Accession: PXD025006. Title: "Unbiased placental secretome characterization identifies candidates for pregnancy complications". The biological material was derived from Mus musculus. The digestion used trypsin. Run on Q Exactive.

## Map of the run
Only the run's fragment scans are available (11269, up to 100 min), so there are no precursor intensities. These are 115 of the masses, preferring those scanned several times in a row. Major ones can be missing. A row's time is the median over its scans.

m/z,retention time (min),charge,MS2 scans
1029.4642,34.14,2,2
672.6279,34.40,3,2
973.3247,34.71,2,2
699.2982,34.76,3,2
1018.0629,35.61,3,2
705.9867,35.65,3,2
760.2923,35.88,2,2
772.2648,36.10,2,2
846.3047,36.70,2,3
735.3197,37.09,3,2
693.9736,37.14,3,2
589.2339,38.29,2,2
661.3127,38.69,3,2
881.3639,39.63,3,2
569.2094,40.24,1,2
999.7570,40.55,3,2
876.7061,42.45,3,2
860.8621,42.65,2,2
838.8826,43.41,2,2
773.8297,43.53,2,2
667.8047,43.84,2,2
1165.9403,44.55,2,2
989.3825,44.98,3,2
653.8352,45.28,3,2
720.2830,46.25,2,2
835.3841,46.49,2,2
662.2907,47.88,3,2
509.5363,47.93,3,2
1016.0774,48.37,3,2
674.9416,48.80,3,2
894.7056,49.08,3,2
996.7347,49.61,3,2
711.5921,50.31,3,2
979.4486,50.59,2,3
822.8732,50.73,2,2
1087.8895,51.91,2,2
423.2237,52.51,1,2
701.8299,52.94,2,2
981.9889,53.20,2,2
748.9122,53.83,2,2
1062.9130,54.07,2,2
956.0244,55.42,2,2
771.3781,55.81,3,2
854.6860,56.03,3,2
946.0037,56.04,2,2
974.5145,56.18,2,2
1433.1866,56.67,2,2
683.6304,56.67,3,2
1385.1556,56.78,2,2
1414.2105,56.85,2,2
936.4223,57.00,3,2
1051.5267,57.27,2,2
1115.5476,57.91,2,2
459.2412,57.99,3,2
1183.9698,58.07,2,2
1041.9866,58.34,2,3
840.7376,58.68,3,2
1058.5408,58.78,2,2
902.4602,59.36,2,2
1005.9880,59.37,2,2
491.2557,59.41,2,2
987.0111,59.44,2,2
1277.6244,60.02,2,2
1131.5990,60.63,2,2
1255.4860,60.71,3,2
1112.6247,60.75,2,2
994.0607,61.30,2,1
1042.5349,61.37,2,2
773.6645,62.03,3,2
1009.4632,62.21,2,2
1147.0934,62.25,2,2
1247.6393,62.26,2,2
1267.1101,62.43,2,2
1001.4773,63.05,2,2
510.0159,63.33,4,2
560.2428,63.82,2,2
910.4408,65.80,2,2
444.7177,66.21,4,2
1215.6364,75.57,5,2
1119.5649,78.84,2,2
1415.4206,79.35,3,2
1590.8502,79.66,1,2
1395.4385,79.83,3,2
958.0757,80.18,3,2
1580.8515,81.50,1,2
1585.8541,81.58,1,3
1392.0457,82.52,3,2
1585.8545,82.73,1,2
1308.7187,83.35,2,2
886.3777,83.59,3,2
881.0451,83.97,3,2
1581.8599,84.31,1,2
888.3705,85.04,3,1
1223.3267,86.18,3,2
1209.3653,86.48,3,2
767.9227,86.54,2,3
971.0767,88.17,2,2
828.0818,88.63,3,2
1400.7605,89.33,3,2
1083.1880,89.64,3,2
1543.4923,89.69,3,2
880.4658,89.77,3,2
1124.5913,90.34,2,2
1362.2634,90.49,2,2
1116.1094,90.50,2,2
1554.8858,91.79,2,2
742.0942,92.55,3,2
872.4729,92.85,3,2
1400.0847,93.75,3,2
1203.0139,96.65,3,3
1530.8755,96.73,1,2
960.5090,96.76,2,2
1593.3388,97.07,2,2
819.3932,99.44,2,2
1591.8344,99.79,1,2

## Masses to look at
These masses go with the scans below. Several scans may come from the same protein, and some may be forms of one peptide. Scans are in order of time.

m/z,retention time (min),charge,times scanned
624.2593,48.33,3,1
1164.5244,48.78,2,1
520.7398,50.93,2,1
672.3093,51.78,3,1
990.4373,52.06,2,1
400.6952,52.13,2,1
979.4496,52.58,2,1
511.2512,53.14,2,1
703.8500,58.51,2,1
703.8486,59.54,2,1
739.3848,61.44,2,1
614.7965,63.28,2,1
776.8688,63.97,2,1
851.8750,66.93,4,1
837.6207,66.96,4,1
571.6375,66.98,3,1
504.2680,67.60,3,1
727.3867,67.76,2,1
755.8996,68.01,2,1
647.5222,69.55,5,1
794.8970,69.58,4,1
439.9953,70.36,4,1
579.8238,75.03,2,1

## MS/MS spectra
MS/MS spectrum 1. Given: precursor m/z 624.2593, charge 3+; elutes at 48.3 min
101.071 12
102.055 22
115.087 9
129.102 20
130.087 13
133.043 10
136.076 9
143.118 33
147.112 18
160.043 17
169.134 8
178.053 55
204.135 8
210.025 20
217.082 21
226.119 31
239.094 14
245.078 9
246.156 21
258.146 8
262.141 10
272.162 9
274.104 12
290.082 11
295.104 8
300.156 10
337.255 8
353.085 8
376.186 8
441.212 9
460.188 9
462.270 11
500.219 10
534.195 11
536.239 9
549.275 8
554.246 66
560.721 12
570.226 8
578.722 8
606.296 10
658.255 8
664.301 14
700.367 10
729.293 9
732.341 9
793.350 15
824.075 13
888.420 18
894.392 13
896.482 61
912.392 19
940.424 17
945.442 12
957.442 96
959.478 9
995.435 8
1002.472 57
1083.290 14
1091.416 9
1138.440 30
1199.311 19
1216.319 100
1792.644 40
Annotation:
| m/z | ion |
|---|---|
| 147.112 | y(1) |
| 549.275 | y(4) |
| 664.301 | y(5) |
| 793.350 | y(6) |
| 894.392 | y(7) |
| 995.435 | y(8) |
| 300.156 | b(2) |
| 460.188 | b(3) |
| 129.102 | y(1)-H2O |
| 130.087 | y(1)-NH3 |
| 258.146 | y(2)-H2O |
| 658.255 | b(5)-H2O |
| 729.293 | b(6)-H2O |
| 143.118 | a(1) |
| 272.162 | a(2) |
| 102.055 | immonium E |
| 133.043 | immonium C(cam) |
Proposed peptide: (+57.02)-IEC(+57.02)ESAETTEDC(+57.02)IEK
Reliability: 35%
Source protein: Serotransferrin (Tf, Q921I1), if the peptide is right

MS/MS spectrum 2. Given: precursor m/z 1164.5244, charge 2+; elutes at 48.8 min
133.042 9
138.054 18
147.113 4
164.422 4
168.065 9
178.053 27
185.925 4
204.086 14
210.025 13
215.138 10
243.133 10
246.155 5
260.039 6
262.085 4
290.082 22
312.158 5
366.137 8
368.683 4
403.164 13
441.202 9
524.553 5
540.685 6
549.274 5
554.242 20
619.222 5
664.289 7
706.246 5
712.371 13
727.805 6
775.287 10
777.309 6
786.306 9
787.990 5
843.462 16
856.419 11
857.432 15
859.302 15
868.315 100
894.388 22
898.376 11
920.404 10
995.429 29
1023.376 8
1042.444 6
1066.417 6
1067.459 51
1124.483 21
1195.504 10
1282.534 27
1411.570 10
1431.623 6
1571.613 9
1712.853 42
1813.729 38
Annotation:
| m/z | ion |
|---|---|
| 147.113 | y(1) |
| 549.274 | y(4) |
| 664.289 | y(5) |
| 894.388 | y(7) |
| 995.429 | y(8) |
| 1124.483 | y(9) |
| 1195.504 | y(10) |
| 1282.534 | y(11) |
| 1411.570 | y(12) |
| 1571.613 | y(13) |
| 786.306 | y(13) 2+ |
| 1813.729 | y(15) |
| 777.309 | y(13)-H2O 2+ |
| 898.376 | y(15)-H2O 2+ |
| 312.158 | b(3)-H2O |
| 403.164 | internal IEC(+57.02) |
| 133.042 | immonium C(cam) |
Proposed peptide: ISEGKIEC(+57.02)ESAETTEDC(+57.02)IEK
Reliability: 90%
Source protein: Serotransferrin (Tf, Q921I1)

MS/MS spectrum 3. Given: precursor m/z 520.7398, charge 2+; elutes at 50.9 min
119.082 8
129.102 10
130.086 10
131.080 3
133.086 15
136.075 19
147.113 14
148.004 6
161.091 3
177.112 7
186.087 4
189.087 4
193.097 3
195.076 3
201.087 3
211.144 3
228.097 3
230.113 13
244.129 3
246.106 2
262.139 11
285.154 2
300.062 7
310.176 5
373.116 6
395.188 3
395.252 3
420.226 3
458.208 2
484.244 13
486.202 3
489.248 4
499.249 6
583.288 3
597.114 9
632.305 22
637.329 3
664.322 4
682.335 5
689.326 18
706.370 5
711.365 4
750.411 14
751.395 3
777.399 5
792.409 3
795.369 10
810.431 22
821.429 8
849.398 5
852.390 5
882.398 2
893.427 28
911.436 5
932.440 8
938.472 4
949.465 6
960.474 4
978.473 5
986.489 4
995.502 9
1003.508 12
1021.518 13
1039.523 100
Annotation:
| m/z | ion |
|---|---|
| 147.113 | y(1) |
| 420.226 | y(3) |
| 632.305 | y(5) |
| 795.369 | y(6) |
| 882.398 | y(7) |
| 246.106 | b(2) |
| 129.102 | y(1)-H2O |
| 130.086 | y(1)-NH3 |
| 228.097 | b(2)-H2O |
| 131.080 | a(1) |
| 136.075 | immonium Y |
Proposed peptide: (+57.02)-TSYPDC(+57.02)IK
Reliability: 40%
Source protein: Serotransferrin (Tf, Q921I1), if the peptide is right

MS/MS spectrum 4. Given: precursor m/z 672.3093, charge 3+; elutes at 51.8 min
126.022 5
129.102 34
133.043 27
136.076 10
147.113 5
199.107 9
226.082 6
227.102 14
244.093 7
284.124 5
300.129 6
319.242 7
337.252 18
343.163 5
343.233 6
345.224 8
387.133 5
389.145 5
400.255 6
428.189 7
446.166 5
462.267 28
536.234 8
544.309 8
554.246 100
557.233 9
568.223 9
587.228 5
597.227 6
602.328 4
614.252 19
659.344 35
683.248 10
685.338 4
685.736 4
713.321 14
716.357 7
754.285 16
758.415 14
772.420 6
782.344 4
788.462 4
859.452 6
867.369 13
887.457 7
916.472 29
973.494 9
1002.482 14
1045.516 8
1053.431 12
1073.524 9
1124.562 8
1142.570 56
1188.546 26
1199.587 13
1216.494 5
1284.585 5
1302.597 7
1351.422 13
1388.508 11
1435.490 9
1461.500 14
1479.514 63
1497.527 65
Annotation:
| m/z | ion |
|---|---|
| 147.113 | y(1) |
| 343.233 | y(3) |
| 544.309 | y(5) |
| 772.420 | y(7) |
| 859.452 | y(8) |
| 916.472 | y(9) |
| 1045.516 | y(10) |
| 1142.570 | y(11) |
| 1302.597 | y(12) |
| 300.129 | b(2) |
| 428.189 | b(3) |
| 557.233 | b(4) |
| 614.252 | b(5) |
| 713.321 | b(6) |
| 129.102 | y(1)-H2O |
| 1124.562 | y(11)-H2O |
| 1284.585 | y(12)-H2O |
| 597.227 | b(5)-NH3 |
| 284.124 | internal PEG |
| 343.163 | internal IDN |
| 387.133 | internal C(+57.02)PE |
| 133.043 | immonium C(cam) |
Proposed peptide: (+57.02)-NQQEGVC(+57.02)PEGSIDNSPVK
Reliability: 70%
Source protein: Serotransferrin (Tf, Q921I1), if the peptide is right

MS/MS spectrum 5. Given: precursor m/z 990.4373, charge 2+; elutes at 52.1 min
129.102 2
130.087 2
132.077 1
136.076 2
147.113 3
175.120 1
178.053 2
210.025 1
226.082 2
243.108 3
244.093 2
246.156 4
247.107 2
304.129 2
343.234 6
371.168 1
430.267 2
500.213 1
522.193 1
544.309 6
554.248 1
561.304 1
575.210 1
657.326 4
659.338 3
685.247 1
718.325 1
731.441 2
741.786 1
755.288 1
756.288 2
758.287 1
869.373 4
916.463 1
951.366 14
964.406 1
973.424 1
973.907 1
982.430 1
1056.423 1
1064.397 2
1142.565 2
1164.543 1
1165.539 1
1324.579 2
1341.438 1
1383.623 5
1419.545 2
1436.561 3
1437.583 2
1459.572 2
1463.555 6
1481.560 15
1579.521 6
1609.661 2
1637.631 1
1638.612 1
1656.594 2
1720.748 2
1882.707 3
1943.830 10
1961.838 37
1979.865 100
Annotation:
| m/z | ion |
|---|---|
| 147.113 | y(1) |
| 343.234 | y(3) |
| 430.267 | y(4) |
| 544.309 | y(5) |
| 659.338 | y(6) |
| 916.463 | y(9) |
| 1164.543 | y(11) |
| 1324.579 | y(12) |
| 869.373 | y(16) 2+ |
| 243.108 | b(2) |
| 371.168 | b(3) |
| 500.213 | b(4) |
| 1064.397 | b(9) |
| 1436.561 | b(13) |
| 1637.631 | b(15) |
| 129.102 | y(1)-H2O |
| 130.087 | y(1)-NH3 |
| 1720.748 | y(16)-NH3 |
| 226.082 | b(2)-NH3 |
| 1419.545 | b(13)-NH3 |
| 1979.865 | precursor |
| 1165.539 | y(11) 13C |
Proposed peptide: NQQEGVC(+57.02)PEGSIDNSPVK with a sodium ion in place of a proton (+21.982 Da); the site is not settled
Reliability: 90%
Source protein: Serotransferrin (Tf, Q921I1)

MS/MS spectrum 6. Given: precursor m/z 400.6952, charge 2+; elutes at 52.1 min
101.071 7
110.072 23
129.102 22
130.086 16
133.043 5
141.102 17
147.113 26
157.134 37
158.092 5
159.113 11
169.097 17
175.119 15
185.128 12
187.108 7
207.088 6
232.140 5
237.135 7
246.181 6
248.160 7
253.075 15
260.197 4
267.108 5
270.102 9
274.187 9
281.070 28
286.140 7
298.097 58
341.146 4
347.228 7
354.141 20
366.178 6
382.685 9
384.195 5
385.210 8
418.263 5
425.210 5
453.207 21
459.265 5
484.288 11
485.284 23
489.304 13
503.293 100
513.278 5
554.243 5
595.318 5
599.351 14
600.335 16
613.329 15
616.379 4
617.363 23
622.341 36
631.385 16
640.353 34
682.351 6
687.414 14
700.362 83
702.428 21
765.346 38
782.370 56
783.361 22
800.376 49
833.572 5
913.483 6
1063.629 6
Annotation:
| m/z | ion |
|---|---|
| 175.119 | y(1) |
| 232.140 | y(2) |
| 503.293 | y(5) |
| 640.353 | y(6) |
| 298.097 | b(2) |
| 158.092 | y(1)-NH3 |
| 485.284 | y(5)-H2O |
| 622.341 | y(6)-H2O |
| 133.043 | a(1) |
| 270.102 | a(2) |
| 110.072 | immonium H |
Proposed peptide: C(+57.02)HTGLGR
Reliability: 90%
Source protein: Serotransferrin (Tf, Q921I1) (or a close relative)

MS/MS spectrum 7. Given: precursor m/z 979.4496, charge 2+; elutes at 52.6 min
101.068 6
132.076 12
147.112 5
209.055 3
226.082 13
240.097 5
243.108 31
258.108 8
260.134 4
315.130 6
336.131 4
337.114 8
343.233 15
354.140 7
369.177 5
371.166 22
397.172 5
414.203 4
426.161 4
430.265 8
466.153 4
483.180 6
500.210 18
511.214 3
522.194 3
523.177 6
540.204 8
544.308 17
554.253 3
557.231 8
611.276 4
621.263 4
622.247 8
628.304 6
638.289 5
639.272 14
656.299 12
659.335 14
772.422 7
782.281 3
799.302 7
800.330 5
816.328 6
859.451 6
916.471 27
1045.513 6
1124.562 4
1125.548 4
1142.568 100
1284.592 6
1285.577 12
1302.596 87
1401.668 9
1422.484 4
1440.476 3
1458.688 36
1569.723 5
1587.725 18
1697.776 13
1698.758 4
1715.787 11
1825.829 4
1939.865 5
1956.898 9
Against scan 5, the neutral mass is about 21.98 Da lighter. Recurring here: that scan's b(3), b(4), y(1), y(3), y(4), y(5), y(6) and y(9). Shifted by that mass: that scan's y(11) to 1142.568, y(12) to 1302.596.
Annotation:
| m/z | ion |
|---|---|
| 147.112 | y(1) |
| 343.233 | y(3) |
| 430.265 | y(4) |
| 544.308 | y(5) |
| 659.335 | y(6) |
| 772.422 | y(7) |
| 859.451 | y(8) |
| 916.471 | y(9) |
| 1045.513 | y(10) |
| 1142.568 | y(11) |
| 1302.596 | y(12) |
| 1401.668 | y(13) |
| 1458.688 | y(14) |
| 1587.725 | y(15) |
| 1715.787 | y(16) |
| 243.108 | b(2) |
| 371.166 | b(3) |
| 500.210 | b(4) |
| 557.231 | b(5) |
| 656.299 | b(6) |
| 816.328 | b(7) |
| 1124.562 | y(11)-H2O |
| 1125.548 | y(11)-NH3 |
| 1284.592 | y(12)-H2O |
| 1285.577 | y(12)-NH3 |
| 1569.723 | y(15)-H2O |
| 1697.776 | y(16)-H2O |
| 1698.758 | y(16)-NH3 |
| 1825.829 | y(17)-H2O |
| 226.082 | b(2)-NH3 |
| 354.140 | b(3)-NH3 |
| 483.180 | b(4)-NH3 |
| 540.204 | b(5)-NH3 |
| 638.289 | b(6)-H2O |
| 639.272 | b(6)-NH3 |
| 799.302 | b(7)-NH3 |
| 628.304 | a(6) |
| 240.097 | internal QE-H2O |
| 258.108 | internal QE |
| 315.130 | internal QEG |
Proposed peptide: NQQEGVC(+57.02)PEGSIDNSPVK
Reliability: 99%
Source protein: Serotransferrin (Tf, Q921I1)

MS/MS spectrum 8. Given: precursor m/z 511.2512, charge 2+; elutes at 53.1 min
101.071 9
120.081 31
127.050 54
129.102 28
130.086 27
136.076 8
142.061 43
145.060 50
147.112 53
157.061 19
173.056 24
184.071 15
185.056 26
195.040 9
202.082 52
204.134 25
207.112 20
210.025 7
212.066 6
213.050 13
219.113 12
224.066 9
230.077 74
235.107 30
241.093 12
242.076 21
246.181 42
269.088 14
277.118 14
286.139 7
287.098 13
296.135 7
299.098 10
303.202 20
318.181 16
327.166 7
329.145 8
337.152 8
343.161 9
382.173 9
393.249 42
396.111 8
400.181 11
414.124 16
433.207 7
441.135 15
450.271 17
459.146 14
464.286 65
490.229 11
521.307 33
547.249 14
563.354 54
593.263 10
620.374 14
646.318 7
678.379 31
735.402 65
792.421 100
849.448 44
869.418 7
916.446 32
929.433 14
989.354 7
Annotation:
| m/z | ion |
|---|---|
| 147.112 | y(1) |
| 246.181 | y(2) |
| 393.249 | y(3) |
| 464.286 | y(4) |
| 563.354 | y(5) |
| 678.379 | y(6) |
| 735.402 | y(7) |
| 792.421 | y(8) |
| 849.448 | y(9) |
| 173.056 | b(1) |
| 230.077 | b(2) |
| 287.098 | b(3) |
| 459.146 | b(5) |
| 129.102 | y(1)-H2O |
| 130.086 | y(1)-NH3 |
| 212.066 | b(2)-H2O |
| 269.088 | b(3)-H2O |
| 441.135 | b(5)-H2O |
| 145.060 | a(1) |
| 202.082 | a(2) |
| 219.113 | internal AF |
| 286.139 | internal DVA |
| 318.181 | internal VAF |
| 329.145 | internal GGDV |
| 343.161 | internal GDVA |
| 433.207 | internal DVAF |
| 120.081 | immonium F |
Proposed peptide: (+57.02)-DGGGDVAFVK
Reliability: 75%
Could also be: D(+57.02)GGGDVAFVK (prob. 15%)
Localization is not certain.
Source protein: Serotransferrin (Tf, Q921I1)

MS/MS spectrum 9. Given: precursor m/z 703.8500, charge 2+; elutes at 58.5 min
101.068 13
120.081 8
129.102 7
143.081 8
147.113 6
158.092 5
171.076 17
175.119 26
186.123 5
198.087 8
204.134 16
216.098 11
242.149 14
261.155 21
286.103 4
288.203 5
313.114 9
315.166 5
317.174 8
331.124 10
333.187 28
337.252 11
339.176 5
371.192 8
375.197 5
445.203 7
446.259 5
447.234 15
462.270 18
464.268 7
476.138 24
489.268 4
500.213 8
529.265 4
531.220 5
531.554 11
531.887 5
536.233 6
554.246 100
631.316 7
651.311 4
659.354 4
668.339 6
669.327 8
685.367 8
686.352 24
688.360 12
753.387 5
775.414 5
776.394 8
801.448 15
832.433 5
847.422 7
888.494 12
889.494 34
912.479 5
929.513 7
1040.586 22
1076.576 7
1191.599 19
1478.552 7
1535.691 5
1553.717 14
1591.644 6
Annotation: nothing assigned
Proposed peptide: unidentified

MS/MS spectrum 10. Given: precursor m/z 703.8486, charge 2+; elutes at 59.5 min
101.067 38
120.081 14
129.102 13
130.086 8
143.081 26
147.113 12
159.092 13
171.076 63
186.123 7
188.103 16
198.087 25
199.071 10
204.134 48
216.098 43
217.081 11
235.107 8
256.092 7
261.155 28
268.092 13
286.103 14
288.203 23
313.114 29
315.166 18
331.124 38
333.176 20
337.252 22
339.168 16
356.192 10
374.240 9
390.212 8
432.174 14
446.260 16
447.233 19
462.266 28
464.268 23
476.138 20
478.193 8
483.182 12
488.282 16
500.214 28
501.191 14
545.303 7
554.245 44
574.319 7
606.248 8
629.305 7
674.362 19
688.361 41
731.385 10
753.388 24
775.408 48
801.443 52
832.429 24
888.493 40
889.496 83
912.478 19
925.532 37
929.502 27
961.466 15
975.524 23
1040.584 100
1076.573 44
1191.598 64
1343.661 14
Annotation: nothing assigned
Proposed peptide: no reliable match

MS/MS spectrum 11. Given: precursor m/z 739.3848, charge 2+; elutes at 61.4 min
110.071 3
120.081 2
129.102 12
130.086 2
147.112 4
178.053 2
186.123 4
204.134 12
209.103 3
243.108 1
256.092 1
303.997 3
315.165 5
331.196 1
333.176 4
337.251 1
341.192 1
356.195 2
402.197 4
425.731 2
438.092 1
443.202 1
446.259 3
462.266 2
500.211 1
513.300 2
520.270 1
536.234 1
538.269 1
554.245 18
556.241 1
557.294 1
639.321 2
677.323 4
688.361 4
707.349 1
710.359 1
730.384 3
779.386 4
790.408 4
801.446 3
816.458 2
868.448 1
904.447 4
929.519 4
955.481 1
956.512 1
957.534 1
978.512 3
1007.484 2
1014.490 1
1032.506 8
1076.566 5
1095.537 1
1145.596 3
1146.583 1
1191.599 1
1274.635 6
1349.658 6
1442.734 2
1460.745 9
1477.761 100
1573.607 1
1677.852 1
Annotation:
| m/z | ion |
|---|---|
| 147.112 | y(1) |
| 204.134 | y(2) |
| 333.176 | y(3) |
| 446.259 | y(4) |
| 688.361 | y(6) |
| 801.446 | y(7) |
| 1076.566 | y(9) |
| 1191.599 | y(10) |
| 1349.658 | y(12) |
| 186.123 | b(2) |
| 402.197 | b(4) |
| 677.323 | b(6) |
| 790.408 | b(7) |
| 904.447 | b(8) |
| 1032.506 | b(9) |
| 1145.596 | b(10) |
| 1274.635 | b(11) |
| 129.102 | y(1)-H2O |
| 130.086 | y(1)-NH3 |
| 315.165 | y(3)-H2O |
| 557.294 | y(5)-NH3 |
| 1014.490 | b(9)-H2O |
| 730.384 | precursor-H2O 2+ |
| 1477.761 | precursor |
| 356.195 | internal QLN |
| 120.081 | immonium F |
Proposed peptide: KGTDFQLNQLEGK
Reliability: 99%
Source protein: Serotransferrin (Tf, Q921I1)

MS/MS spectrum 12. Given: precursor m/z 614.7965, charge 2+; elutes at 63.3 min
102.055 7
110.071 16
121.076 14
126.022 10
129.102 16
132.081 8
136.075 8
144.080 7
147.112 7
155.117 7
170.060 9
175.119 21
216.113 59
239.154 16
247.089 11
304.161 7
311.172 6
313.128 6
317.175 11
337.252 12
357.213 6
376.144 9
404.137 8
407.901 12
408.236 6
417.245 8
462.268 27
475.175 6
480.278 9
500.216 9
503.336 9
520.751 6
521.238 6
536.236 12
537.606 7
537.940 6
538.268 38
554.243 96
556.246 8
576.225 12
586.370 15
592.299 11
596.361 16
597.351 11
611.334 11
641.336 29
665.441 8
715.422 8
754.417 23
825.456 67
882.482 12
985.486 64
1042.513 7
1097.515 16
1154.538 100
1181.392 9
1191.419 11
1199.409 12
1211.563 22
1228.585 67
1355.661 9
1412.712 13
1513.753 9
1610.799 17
Annotation:
| m/z | ion |
|---|---|
| 175.119 | y(1) |
| 304.161 | y(2) |
| 417.245 | y(3) |
| 641.336 | y(5) |
| 754.417 | y(6) |
| 825.456 | y(7) |
| 985.486 | y(8) |
| 404.137 | b(2) |
| 475.175 | b(3) |
| 216.113 | a(1) |
| 376.144 | a(2) |
| 1228.585 | precursor |
| 102.055 | immonium E |
| 110.071 | immonium H |
Proposed peptide: (+57.02)-WC(+57.02)ALSHLER
Reliability: 90%
Source protein: Serotransferrin (Tf, Q921I1)

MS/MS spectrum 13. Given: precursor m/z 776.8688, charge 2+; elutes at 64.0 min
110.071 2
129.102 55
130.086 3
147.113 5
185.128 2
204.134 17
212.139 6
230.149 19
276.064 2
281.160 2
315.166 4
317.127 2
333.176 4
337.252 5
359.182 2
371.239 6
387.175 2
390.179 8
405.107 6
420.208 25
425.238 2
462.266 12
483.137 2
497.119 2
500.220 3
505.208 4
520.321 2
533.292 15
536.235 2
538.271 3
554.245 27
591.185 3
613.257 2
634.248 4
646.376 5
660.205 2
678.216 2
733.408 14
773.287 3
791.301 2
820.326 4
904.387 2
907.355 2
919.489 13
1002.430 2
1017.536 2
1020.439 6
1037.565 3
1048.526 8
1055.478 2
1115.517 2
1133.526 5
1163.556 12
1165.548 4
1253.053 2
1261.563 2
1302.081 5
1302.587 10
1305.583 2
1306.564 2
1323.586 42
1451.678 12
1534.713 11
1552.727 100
Annotation:
| m/z | ion |
|---|---|
| 147.113 | y(1) |
| 204.134 | y(2) |
| 333.176 | y(3) |
| 420.208 | y(4) |
| 533.292 | y(5) |
| 646.376 | y(6) |
| 733.408 | y(7) |
| 919.489 | y(8) |
| 1048.526 | y(9) |
| 1163.556 | y(10) |
| 1323.586 | y(11) |
| 1451.678 | y(12) |
| 230.149 | b(2) |
| 390.179 | b(3) |
| 505.208 | b(4) |
| 634.248 | b(5) |
| 820.326 | b(6) |
| 907.355 | b(7) |
| 1020.439 | b(8) |
| 1133.526 | b(9) |
| 129.102 | y(1)-H2O |
| 130.086 | y(1)-NH3 |
| 315.166 | y(3)-H2O |
| 1305.583 | y(11)-H2O |
| 1306.564 | y(11)-NH3 |
| 212.139 | b(2)-H2O |
| 1002.430 | b(8)-H2O |
| 1115.517 | b(9)-H2O |
| 1552.727 | precursor |
| 276.064 | internal C(+57.02)D |
| 405.107 | internal C(+57.02)DE |
| 591.185 | internal C(+57.02)DEW |
Proposed peptide: TKC(+57.02)DEWSIISEGK
Reliability: 99%
Source protein: Serotransferrin (Tf, Q921I1)

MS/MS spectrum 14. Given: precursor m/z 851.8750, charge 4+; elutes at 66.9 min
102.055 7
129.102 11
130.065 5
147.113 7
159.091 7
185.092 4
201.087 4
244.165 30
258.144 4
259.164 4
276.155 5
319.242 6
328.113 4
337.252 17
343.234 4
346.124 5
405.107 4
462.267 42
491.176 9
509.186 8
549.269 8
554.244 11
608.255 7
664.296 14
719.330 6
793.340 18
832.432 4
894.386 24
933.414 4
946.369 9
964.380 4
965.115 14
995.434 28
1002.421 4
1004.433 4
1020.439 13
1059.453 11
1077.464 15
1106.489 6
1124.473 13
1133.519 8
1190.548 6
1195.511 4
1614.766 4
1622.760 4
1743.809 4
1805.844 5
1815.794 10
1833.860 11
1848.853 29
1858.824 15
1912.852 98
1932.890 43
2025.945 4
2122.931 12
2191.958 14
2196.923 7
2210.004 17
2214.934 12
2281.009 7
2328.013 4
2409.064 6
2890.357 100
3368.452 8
Annotation:
| m/z | ion |
|---|---|
| 147.113 | y(1) |
| 276.155 | y(2) |
| 549.269 | y(4) |
| 664.296 | y(5) |
| 793.340 | y(6) |
| 894.386 | y(7) |
| 995.434 | y(8) |
| 1124.473 | y(9) |
| 1195.511 | y(10) |
| 2214.934 | y(19) |
| 2328.013 | y(20) |
| 964.380 | b(7) |
| 1077.464 | b(8) |
| 1190.548 | b(9) |
| 1833.860 | b(15) |
| 2122.931 | b(17) |
| 2281.009 | b(19) |
| 129.102 | y(1)-H2O |
| 258.144 | y(2)-H2O |
| 2196.923 | y(19)-H2O |
| 946.369 | b(7)-H2O |
| 1059.453 | b(8)-H2O |
| 2191.958 | b(18)-H2O |
| 328.113 | internal TED-H2O |
| 346.124 | internal TED |
| 405.107 | internal C(+57.02)DE |
| 102.055 | immonium E |
| 159.091 | immonium W |
Proposed peptide: (+57.02)-TKC(+57.02)DEWSIISEGKIEC(+57.02)ESAETTEDC(+57.02)IEK
Reliability: 30%
Could also be: TKC(+57.02)D(+57.02)EWSIISEGKIEC(+57.02)ESAETTEDC(+57.02)IEK (prob. 15%); TK(+57.02)C(+57.02)DEWSIISEGKIEC(+57.02)ESAETTEDC(+57.02)IEK (prob. 15%); TKC(+57.02)DE(+57.02)WSIISEGKIEC(+57.02)ESAETTEDC(+57.02)IEK (prob. 10%)
Localization is not certain.
Source protein: Serotransferrin (Tf, Q921I1), if the peptide is right

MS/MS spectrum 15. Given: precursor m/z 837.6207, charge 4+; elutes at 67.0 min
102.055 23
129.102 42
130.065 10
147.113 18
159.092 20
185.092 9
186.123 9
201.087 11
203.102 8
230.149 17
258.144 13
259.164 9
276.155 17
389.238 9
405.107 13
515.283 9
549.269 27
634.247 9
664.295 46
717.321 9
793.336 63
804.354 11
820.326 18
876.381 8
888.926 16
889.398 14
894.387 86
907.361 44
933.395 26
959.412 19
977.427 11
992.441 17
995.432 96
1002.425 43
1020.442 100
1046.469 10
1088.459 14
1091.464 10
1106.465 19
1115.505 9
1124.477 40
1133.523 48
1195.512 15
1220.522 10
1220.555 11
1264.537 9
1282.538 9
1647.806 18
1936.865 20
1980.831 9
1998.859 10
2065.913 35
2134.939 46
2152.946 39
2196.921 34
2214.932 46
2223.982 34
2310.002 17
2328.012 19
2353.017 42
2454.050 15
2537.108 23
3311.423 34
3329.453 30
Compared with scan 2, the neutral mass is about 1019.42 Da heavier. Recurring here: that scan's y(1), y(4), y(5), y(7), y(8), y(9), y(10) and y(11).
Annotation:
| m/z | ion |
|---|---|
| 147.113 | y(1) |
| 276.155 | y(2) |
| 389.238 | y(3) |
| 549.269 | y(4) |
| 664.295 | y(5) |
| 793.336 | y(6) |
| 894.387 | y(7) |
| 995.432 | y(8) |
| 1124.477 | y(9) |
| 1195.512 | y(10) |
| 1282.538 | y(11) |
| 1998.859 | y(17) |
| 2214.932 | y(19) |
| 2328.012 | y(20) |
| 230.149 | b(2) |
| 634.247 | b(5) |
| 820.326 | b(6) |
| 907.361 | b(7) |
| 1020.442 | b(8) |
| 1133.523 | b(9) |
| 1220.555 | b(10) |
| 1647.806 | b(14) |
| 888.926 | b(15) 2+ |
| 1936.865 | b(16) |
| 2065.913 | b(17) |
| 2152.946 | b(18) |
| 2223.982 | b(19) |
| 2353.017 | b(20) |
| 129.102 | y(1)-H2O |
| 258.144 | y(2)-H2O |
| 876.381 | y(7)-H2O |
| 977.427 | y(8)-H2O |
| 1106.465 | y(9)-H2O |
| 1264.537 | y(11)-H2O |
| 1980.831 | y(17)-H2O |
| 2196.921 | y(19)-H2O |
| 2310.002 | y(20)-H2O |
| 1002.425 | b(8)-H2O |
| 1115.505 | b(9)-H2O |
| 2134.939 | b(18)-H2O |
| 2537.108 | b(22)-H2O |
| 992.441 | a(8) |
| 185.092 | internal TT-H2O |
| 186.123 | internal GK |
| 201.087 | internal AE |
| 203.102 | internal TT |
| 405.107 | internal C(+57.02)DE |
| 102.055 | immonium E |
| 159.092 | immonium W |
Proposed peptide: TKC(+57.02)DEWSIISEGKIEC(+57.02)ESAETTEDC(+57.02)IEK
Reliability: 99%
Source protein: Serotransferrin (Tf, Q921I1)

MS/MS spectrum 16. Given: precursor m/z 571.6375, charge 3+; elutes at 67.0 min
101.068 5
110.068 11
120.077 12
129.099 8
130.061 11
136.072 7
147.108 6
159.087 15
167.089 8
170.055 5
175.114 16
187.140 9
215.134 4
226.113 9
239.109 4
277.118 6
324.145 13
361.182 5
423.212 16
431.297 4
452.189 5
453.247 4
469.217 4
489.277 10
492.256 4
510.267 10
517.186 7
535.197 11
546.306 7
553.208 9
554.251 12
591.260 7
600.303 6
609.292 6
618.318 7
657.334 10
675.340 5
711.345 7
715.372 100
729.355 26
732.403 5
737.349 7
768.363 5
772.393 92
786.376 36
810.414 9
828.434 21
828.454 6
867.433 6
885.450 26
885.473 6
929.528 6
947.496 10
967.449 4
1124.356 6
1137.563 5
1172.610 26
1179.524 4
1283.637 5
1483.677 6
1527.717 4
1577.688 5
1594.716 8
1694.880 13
Annotation:
| m/z | ion |
|---|---|
| 361.182 | y(3) |
| 489.277 | y(4) |
| 618.318 | y(5) |
| 715.372 | y(6) |
| 828.454 | y(7) |
| 510.267 | b(4) |
| 657.334 | b(5) |
| 786.376 | b(6) |
| 885.450 | b(7) |
| 600.303 | y(5)-H2O |
| 492.256 | b(4)-H2O |
| 768.363 | b(6)-H2O |
| 867.433 | b(7)-H2O |
Proposed peptide: (+57.02)-HTTIFEVLPEKADR
Reliability: 35%
Could also be: H(+57.02)TTIFEVLPEKADR (prob. 25%)
Localization is not certain.
Source protein: Serotransferrin (Tf, Q921I1), if the peptide is right

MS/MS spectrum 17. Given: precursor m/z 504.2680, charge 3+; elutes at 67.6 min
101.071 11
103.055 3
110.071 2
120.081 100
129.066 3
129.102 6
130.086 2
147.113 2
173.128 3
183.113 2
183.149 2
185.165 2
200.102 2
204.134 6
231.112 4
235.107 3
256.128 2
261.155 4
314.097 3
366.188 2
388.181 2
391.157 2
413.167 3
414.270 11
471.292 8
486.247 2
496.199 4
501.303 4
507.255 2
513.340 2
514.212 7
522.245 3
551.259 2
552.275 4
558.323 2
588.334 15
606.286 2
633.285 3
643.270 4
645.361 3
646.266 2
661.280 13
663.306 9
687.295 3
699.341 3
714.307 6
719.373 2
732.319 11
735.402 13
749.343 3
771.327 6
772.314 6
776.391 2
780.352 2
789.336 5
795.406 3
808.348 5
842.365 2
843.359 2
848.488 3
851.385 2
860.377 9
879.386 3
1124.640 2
Annotation:
| m/z | ion |
|---|---|
| 147.113 | y(1) |
| 204.134 | y(2) |
| 414.270 | y(4) |
| 501.303 | y(5) |
| 588.334 | y(6) |
| 735.402 | y(7) |
| 848.488 | y(8) |
| 388.181 | b(3) |
| 663.306 | b(5) |
| 776.391 | b(6) |
| 129.102 | y(1)-H2O |
| 130.086 | y(1)-NH3 |
| 256.128 | b(2)-NH3 |
| 235.107 | internal FS |
| 391.157 | internal DFQ |
| 101.071 | immonium Q |
| 120.081 | immonium F |
Proposed peptide: (+57.02)-SKDFQLFSSPLGK
Reliability: 60%
Could also be: SK(+57.02)DFQLFSSPLGK (prob. 10%)
Localization is not certain.
Source protein: Serotransferrin (Tf, Q921I1), if the peptide is right

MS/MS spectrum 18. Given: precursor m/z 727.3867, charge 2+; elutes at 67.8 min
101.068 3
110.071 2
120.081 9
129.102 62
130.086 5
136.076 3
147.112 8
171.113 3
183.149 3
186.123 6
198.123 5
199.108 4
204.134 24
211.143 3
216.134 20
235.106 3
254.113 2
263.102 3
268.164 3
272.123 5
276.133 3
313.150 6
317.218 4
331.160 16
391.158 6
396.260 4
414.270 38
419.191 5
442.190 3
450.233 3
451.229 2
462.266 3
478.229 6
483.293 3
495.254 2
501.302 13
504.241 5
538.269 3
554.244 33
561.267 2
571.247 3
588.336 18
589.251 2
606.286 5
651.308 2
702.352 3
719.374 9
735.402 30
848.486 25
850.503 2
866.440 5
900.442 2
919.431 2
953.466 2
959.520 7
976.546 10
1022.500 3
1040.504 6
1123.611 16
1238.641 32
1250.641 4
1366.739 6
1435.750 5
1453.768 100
Annotation:
| m/z | ion |
|---|---|
| 147.112 | y(1) |
| 204.134 | y(2) |
| 317.218 | y(3) |
| 414.270 | y(4) |
| 501.302 | y(5) |
| 588.336 | y(6) |
| 735.402 | y(7) |
| 848.486 | y(8) |
| 976.546 | y(9) |
| 1123.611 | y(10) |
| 1238.641 | y(11) |
| 1366.739 | y(12) |
| 216.134 | b(2) |
| 331.160 | b(3) |
| 478.229 | b(4) |
| 606.286 | b(5) |
| 719.374 | b(6) |
| 866.440 | b(7) |
| 953.466 | b(8) |
| 1040.504 | b(9) |
| 1250.641 | b(11) |
| 129.102 | y(1)-H2O |
| 130.086 | y(1)-NH3 |
| 186.123 | y(2)-H2O |
| 396.260 | y(4)-H2O |
| 483.293 | y(5)-H2O |
| 959.520 | y(9)-NH3 |
| 198.123 | b(2)-H2O |
| 199.108 | b(2)-NH3 |
| 313.150 | b(3)-H2O |
| 1022.500 | b(9)-H2O |
| 450.233 | a(4) |
| 1453.768 | precursor |
| 171.113 | internal LG |
| 183.149 | internal PL-CO |
| 211.143 | internal PL |
| 235.106 | internal FS |
| 254.113 | internal SSP-H2O |
| 263.102 | internal DF |
| 268.164 | internal PLG |
| 272.123 | internal SSP |
| 276.133 | internal FQ |
| 391.158 | internal DFQ |
| 419.191 | internal FSSP |
| 504.241 | internal DFQL |
| 120.081 | immonium F |
Proposed peptide: SKDFQLFSSPLGK
Reliability: 99%
Source protein: Serotransferrin (Tf, Q921I1)

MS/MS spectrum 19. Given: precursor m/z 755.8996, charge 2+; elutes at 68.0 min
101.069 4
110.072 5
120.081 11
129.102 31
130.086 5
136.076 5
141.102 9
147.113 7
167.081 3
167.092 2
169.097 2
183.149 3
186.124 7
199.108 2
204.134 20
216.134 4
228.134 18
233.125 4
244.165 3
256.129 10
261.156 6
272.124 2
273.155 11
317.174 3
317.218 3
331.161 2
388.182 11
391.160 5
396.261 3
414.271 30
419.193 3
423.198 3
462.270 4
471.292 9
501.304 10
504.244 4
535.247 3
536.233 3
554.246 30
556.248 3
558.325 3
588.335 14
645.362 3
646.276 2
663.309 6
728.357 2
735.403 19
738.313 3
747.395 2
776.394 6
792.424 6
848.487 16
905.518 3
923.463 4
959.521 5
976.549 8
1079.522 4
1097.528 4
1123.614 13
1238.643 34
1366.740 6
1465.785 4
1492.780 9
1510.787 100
Relative to scan 18, the neutral mass is about 57.03 Da heavier. Recurring here: that scan's y(5), y(6), y(7), y(8), y(9), y(10), y(11) and y(12). Shifted by that mass: scan 18's b(2) to 273.155, b(3) to 388.182, b(4) to 535.247, b(5) to 663.309, b(6) to 776.394.
Annotation:
| m/z | ion |
|---|---|
| 147.113 | y(1) |
| 204.134 | y(2) |
| 317.218 | y(3) |
| 414.271 | y(4) |
| 501.304 | y(5) |
| 588.335 | y(6) |
| 735.403 | y(7) |
| 848.487 | y(8) |
| 976.549 | y(9) |
| 1123.614 | y(10) |
| 1238.643 | y(11) |
| 1366.740 | y(12) |
| 273.155 | b(2) |
| 388.182 | b(3) |
| 535.247 | b(4) |
| 663.309 | b(5) |
| 776.394 | b(6) |
| 923.463 | b(7) |
| 1097.528 | b(9) |
| 129.102 | y(1)-H2O |
| 130.086 | y(1)-NH3 |
| 186.124 | y(2)-H2O |
| 396.261 | y(4)-H2O |
| 959.521 | y(9)-NH3 |
| 256.129 | b(2)-NH3 |
| 646.276 | b(5)-NH3 |
| 1079.522 | b(9)-H2O |
| 1510.787 | precursor |
| 272.124 | internal SSP |
| 391.160 | internal DFQ |
| 419.193 | internal FSSP |
| 504.244 | internal DFQL |
| 120.081 | immonium F |
Proposed peptide: (+57.02)-SKDFQLFSSPLGK
Reliability: 80%
Could also be: SK(+57.02)DFQLFSSPLGK (prob. 5%)
Localization is not certain.
Source protein: Serotransferrin (Tf, Q921I1)

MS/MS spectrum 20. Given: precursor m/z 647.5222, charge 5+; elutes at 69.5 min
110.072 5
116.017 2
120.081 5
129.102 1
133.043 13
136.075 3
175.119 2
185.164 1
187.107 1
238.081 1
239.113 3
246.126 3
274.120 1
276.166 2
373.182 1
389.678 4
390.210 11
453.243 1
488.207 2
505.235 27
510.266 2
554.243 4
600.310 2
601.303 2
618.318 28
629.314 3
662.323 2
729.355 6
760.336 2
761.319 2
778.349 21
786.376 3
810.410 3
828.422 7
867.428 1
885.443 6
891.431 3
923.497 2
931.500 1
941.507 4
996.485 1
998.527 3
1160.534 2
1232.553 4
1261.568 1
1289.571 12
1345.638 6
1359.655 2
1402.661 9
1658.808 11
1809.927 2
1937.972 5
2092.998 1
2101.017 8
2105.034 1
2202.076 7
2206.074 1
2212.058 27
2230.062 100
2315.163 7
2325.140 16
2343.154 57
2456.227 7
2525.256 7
Annotation:
| m/z | ion |
|---|---|
| 175.119 | y(1) |
| 276.166 | y(2) |
| 390.210 | y(3) |
| 505.235 | y(4) |
| 618.318 | y(5) |
| 778.349 | y(6) |
| 389.678 | y(6) 2+ |
| 891.431 | y(7) |
| 239.113 | b(2) |
| 453.243 | b(4) |
| 600.310 | b(5) |
| 729.355 | b(6) |
| 828.422 | b(7) |
| 941.507 | b(8) |
| 1937.972 | b(16) |
| 2101.017 | b(17) |
| 2230.062 | b(18) |
| 2343.154 | b(19) |
| 2456.227 | b(20) |
| 373.182 | y(3)-NH3 |
| 488.207 | y(4)-NH3 |
| 760.336 | y(6)-H2O |
| 761.319 | y(6)-NH3 |
| 810.410 | b(7)-H2O |
| 923.497 | b(8)-H2O |
| 2212.058 | b(18)-H2O |
| 2325.140 | b(19)-H2O |
| 2202.076 | a(18) |
| 2315.163 | a(19) |
| 246.126 | internal LC(+57.02)-CO |
| 274.120 | internal LC(+57.02) |
| 110.072 | immonium H |
| 120.081 | immonium F |
| 133.043 | immonium C(cam) |
| 136.075 | immonium Y |
Proposed peptide: HTTIFEVLPEKAD(+57.02)RDQYELLC(+57.02)LDNTR
Reliability: 20%
Could also be: HTTIFEVLPEKADRD(+57.02)QYELLC(+57.02)LDNTR (prob. 20%); HTTIFEVLPEK(+57.02)ADRDQYELLC(+57.02)LDNTR (prob. 20%); HTTIFEVLPE(+57.02)KADRDQYELLC(+57.02)LDNTR (prob. 10%)
Localization is not certain.
Source protein: Serotransferrin (Tf, Q921I1), if the peptide is right

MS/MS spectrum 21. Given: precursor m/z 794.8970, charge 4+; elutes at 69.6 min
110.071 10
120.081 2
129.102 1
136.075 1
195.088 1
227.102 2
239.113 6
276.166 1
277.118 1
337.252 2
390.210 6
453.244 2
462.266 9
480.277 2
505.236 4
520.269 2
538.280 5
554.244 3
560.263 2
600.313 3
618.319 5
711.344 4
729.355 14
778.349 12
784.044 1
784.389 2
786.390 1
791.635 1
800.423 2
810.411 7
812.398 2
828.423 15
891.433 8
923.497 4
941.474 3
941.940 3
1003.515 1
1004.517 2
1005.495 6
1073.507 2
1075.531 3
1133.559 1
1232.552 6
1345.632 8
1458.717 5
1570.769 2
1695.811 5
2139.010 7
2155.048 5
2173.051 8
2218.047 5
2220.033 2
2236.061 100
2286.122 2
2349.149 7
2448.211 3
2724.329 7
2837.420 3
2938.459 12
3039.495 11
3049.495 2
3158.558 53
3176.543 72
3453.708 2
Annotation:
| m/z | ion |
|---|---|
| 276.166 | y(2) |
| 390.210 | y(3) |
| 505.236 | y(4) |
| 618.319 | y(5) |
| 778.349 | y(6) |
| 891.433 | y(7) |
| 1004.517 | y(8) |
| 1133.559 | y(9) |
| 1695.811 | y(13) |
| 1005.495 | y(16) 2+ |
| 2139.010 | y(17) |
| 2236.061 | y(18) |
| 2349.149 | y(19) |
| 2448.211 | y(20) |
| 2724.329 | y(22) |
| 2837.420 | y(23) |
| 2938.459 | y(24) |
| 3039.495 | y(25) |
| 239.113 | b(2) |
| 453.244 | b(4) |
| 600.313 | b(5) |
| 729.355 | b(6) |
| 828.423 | b(7) |
| 2173.051 | b(18) |
| 2286.122 | b(19) |
| 2218.047 | y(18)-H2O |
| 711.344 | b(6)-H2O |
| 810.411 | b(7)-H2O |
| 923.497 | b(8)-H2O |
| 2155.048 | b(18)-H2O |
| 3176.543 | precursor |
| 227.102 | internal PE |
| 277.118 | internal FE |
| 110.071 | immonium H |
| 120.081 | immonium F |
| 136.075 | immonium Y |
Proposed peptide: HTTIFEVLPEKADRDQYELLC(+57.02)LDNTR
Reliability: 99%
Source protein: Serotransferrin (Tf, Q921I1)

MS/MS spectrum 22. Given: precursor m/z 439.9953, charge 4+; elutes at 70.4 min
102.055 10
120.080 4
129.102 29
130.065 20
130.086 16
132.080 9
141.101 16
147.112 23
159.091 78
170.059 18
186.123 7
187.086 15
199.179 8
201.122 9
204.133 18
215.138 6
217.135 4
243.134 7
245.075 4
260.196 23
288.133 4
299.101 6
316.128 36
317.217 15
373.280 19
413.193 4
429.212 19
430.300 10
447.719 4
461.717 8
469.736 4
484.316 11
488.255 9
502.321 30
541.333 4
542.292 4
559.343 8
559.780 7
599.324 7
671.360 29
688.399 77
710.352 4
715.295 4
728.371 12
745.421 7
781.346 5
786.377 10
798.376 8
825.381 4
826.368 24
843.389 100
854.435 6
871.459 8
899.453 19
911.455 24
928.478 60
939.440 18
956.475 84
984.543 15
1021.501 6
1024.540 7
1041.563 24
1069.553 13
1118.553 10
Annotation:
| m/z | ion |
|---|---|
| 147.112 | y(1) |
| 260.196 | y(2) |
| 373.280 | y(3) |
| 502.321 | y(4) |
| 688.399 | y(5) |
| 186.123 | b(1) |
| 599.324 | b(5) |
| 728.371 | b(6) |
| 843.389 | b(7) |
| 956.475 | b(8) |
| 1069.553 | b(9) |
| 129.102 | y(1)-H2O |
| 130.086 | y(1)-NH3 |
| 710.352 | b(6)-H2O |
| 825.381 | b(7)-H2O |
| 826.368 | b(7)-NH3 |
| 413.193 | b(7)-H2O 2+ |
| 939.440 | b(8)-NH3 |
| 469.736 | b(8)-H2O 2+ |
| 928.478 | a(8) |
| 1041.563 | a(9) |
| 215.138 | internal EI-CO |
| 243.134 | internal EI |
| 245.075 | internal ED |
| 288.133 | internal WE-CO |
| 316.128 | internal WE |
| 429.212 | internal IWE |
| 542.292 | internal LIWE |
| 102.055 | immonium E |
| 159.091 | immonium W |
Proposed peptide: (+57.02)-KNNGKEDLIWEILK
Reliability: 85%
Source protein: Serotransferrin (Tf, Q921I1)

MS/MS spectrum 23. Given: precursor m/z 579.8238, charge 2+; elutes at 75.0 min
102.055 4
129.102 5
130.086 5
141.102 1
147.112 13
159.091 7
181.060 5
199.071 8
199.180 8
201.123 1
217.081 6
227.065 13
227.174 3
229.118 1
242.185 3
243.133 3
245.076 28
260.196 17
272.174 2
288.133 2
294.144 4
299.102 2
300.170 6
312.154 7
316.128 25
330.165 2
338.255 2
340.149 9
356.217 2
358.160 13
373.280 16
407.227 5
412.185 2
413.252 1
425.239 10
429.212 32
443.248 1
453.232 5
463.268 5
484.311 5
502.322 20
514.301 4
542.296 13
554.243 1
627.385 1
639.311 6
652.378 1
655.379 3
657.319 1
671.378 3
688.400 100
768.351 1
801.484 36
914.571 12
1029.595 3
Compared with scan 22, this peptide measures about 598.32 Da lighter. Recurring here: scan 22's y(1), y(2), y(3), y(4) and y(5). Shifted by that mass: scan 22's b(7) to 245.076 (b(2) here), b(8) to 358.160 (b(3) here).
Annotation:
| m/z | ion |
|---|---|
| 147.112 | y(1) |
| 260.196 | y(2) |
| 373.280 | y(3) |
| 502.322 | y(4) |
| 688.400 | y(5) |
| 801.484 | y(6) |
| 914.571 | y(7) |
| 1029.595 | y(8) |
| 245.076 | b(2) |
| 358.160 | b(3) |
| 657.319 | b(5) |
| 129.102 | y(1)-H2O |
| 130.086 | y(1)-NH3 |
| 242.185 | y(2)-H2O |
| 484.311 | y(4)-H2O |
| 671.378 | y(5)-NH3 |
| 227.065 | b(2)-H2O |
| 340.149 | b(3)-H2O |
| 453.232 | b(4)-H2O |
| 639.311 | b(5)-H2O |
| 768.351 | b(6)-H2O |
| 102.055 | a(1) |
| 217.081 | a(2) |
| 330.165 | a(3) |
| 199.180 | internal LI-CO |
| 201.123 | internal DL-CO |
| 227.174 | internal LI |
| 229.118 | internal DL |
| 243.133 | internal EI |
| 272.174 | internal IW-CO |
| 288.133 | internal WE-CO |
| 300.170 | internal IW |
| 316.128 | internal WE |
| 356.217 | internal EIL |
| 413.252 | internal LIW |
| 429.212 | internal IWE |
| 542.296 | internal LIWE |
| 159.091 | immonium W |
Proposed peptide: EDLIWEILK
Reliability: 99%
Source protein: Serotransferrin (Tf, Q921I1)

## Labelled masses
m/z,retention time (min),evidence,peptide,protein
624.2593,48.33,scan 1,(+57.02)-IEC(+57.02)ESAETTEDC(+57.02)IEK (only a guess),"Tf, if the peptide is right"
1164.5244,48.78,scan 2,ISEGKIEC(+57.02)ESAETTEDC(+57.02)IEK,Tf
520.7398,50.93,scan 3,(+57.02)-TSYPDC(+57.02)IK (only a guess),"Tf, if the peptide is right"
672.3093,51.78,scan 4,(+57.02)-NQQEGVC(+57.02)PEGSIDNSPVK (uncertain),"Tf, if the peptide is right"
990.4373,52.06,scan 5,NQQEGVC(+57.02)PEGSIDNSPVK with a sodium ion in place of a proton (+21.982 Da); the site is not settled,Tf
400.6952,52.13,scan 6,C(+57.02)HTGLGR,Tf (or a close relative)
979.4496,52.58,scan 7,NQQEGVC(+57.02)PEGSIDNSPVK,Tf
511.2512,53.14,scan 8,(+57.02)-DGGGDVAFVK (site uncertain),Tf
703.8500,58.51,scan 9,unassigned,-
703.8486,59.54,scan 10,unassigned,-
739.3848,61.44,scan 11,KGTDFQLNQLEGK,Tf
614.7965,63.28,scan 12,(+57.02)-WC(+57.02)ALSHLER,Tf
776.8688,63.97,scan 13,TKC(+57.02)DEWSIISEGK,Tf
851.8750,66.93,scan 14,(+57.02)-TKC(+57.02)DEWSIISEGKIEC(+57.02)ESAETTEDC(+57.02)IEK (only a guess),"Tf, if the peptide is right"
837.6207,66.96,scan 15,TKC(+57.02)DEWSIISEGKIEC(+57.02)ESAETTEDC(+57.02)IEK,Tf
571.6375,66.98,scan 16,(+57.02)-HTTIFEVLPEKADR (only a guess),"Tf, if the peptide is right"
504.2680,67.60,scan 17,(+57.02)-SKDFQLFSSPLGK (uncertain),"Tf, if the peptide is right"
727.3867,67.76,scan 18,SKDFQLFSSPLGK,Tf
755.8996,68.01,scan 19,(+57.02)-SKDFQLFSSPLGK (site uncertain),Tf
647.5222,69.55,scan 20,HTTIFEVLPEKAD(+57.02)RDQYELLC(+57.02)LDNTR (only a guess),"Tf, if the peptide is right"
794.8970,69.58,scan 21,HTTIFEVLPEKADRDQYELLC(+57.02)LDNTR,Tf
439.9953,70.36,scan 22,(+57.02)-KNNGKEDLIWEILK,Tf
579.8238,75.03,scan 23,EDLIWEILK,Tf

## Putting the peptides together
- Scans 2, 5, 6, 7, 8, 11, 12, 13, 15, 18, 19, 21, 22 and 23: 12 peptides of Serotransferrin (Tf, Q921I1). These scans cover residues 122-134, 137-143, 216-251, 274-287, 298-310 and 344-398 of its 697 residues. 1 of the peptides could also come from a close relative. Scans 1, 3, 4, 14, 16, 17 and 20 may belong here too.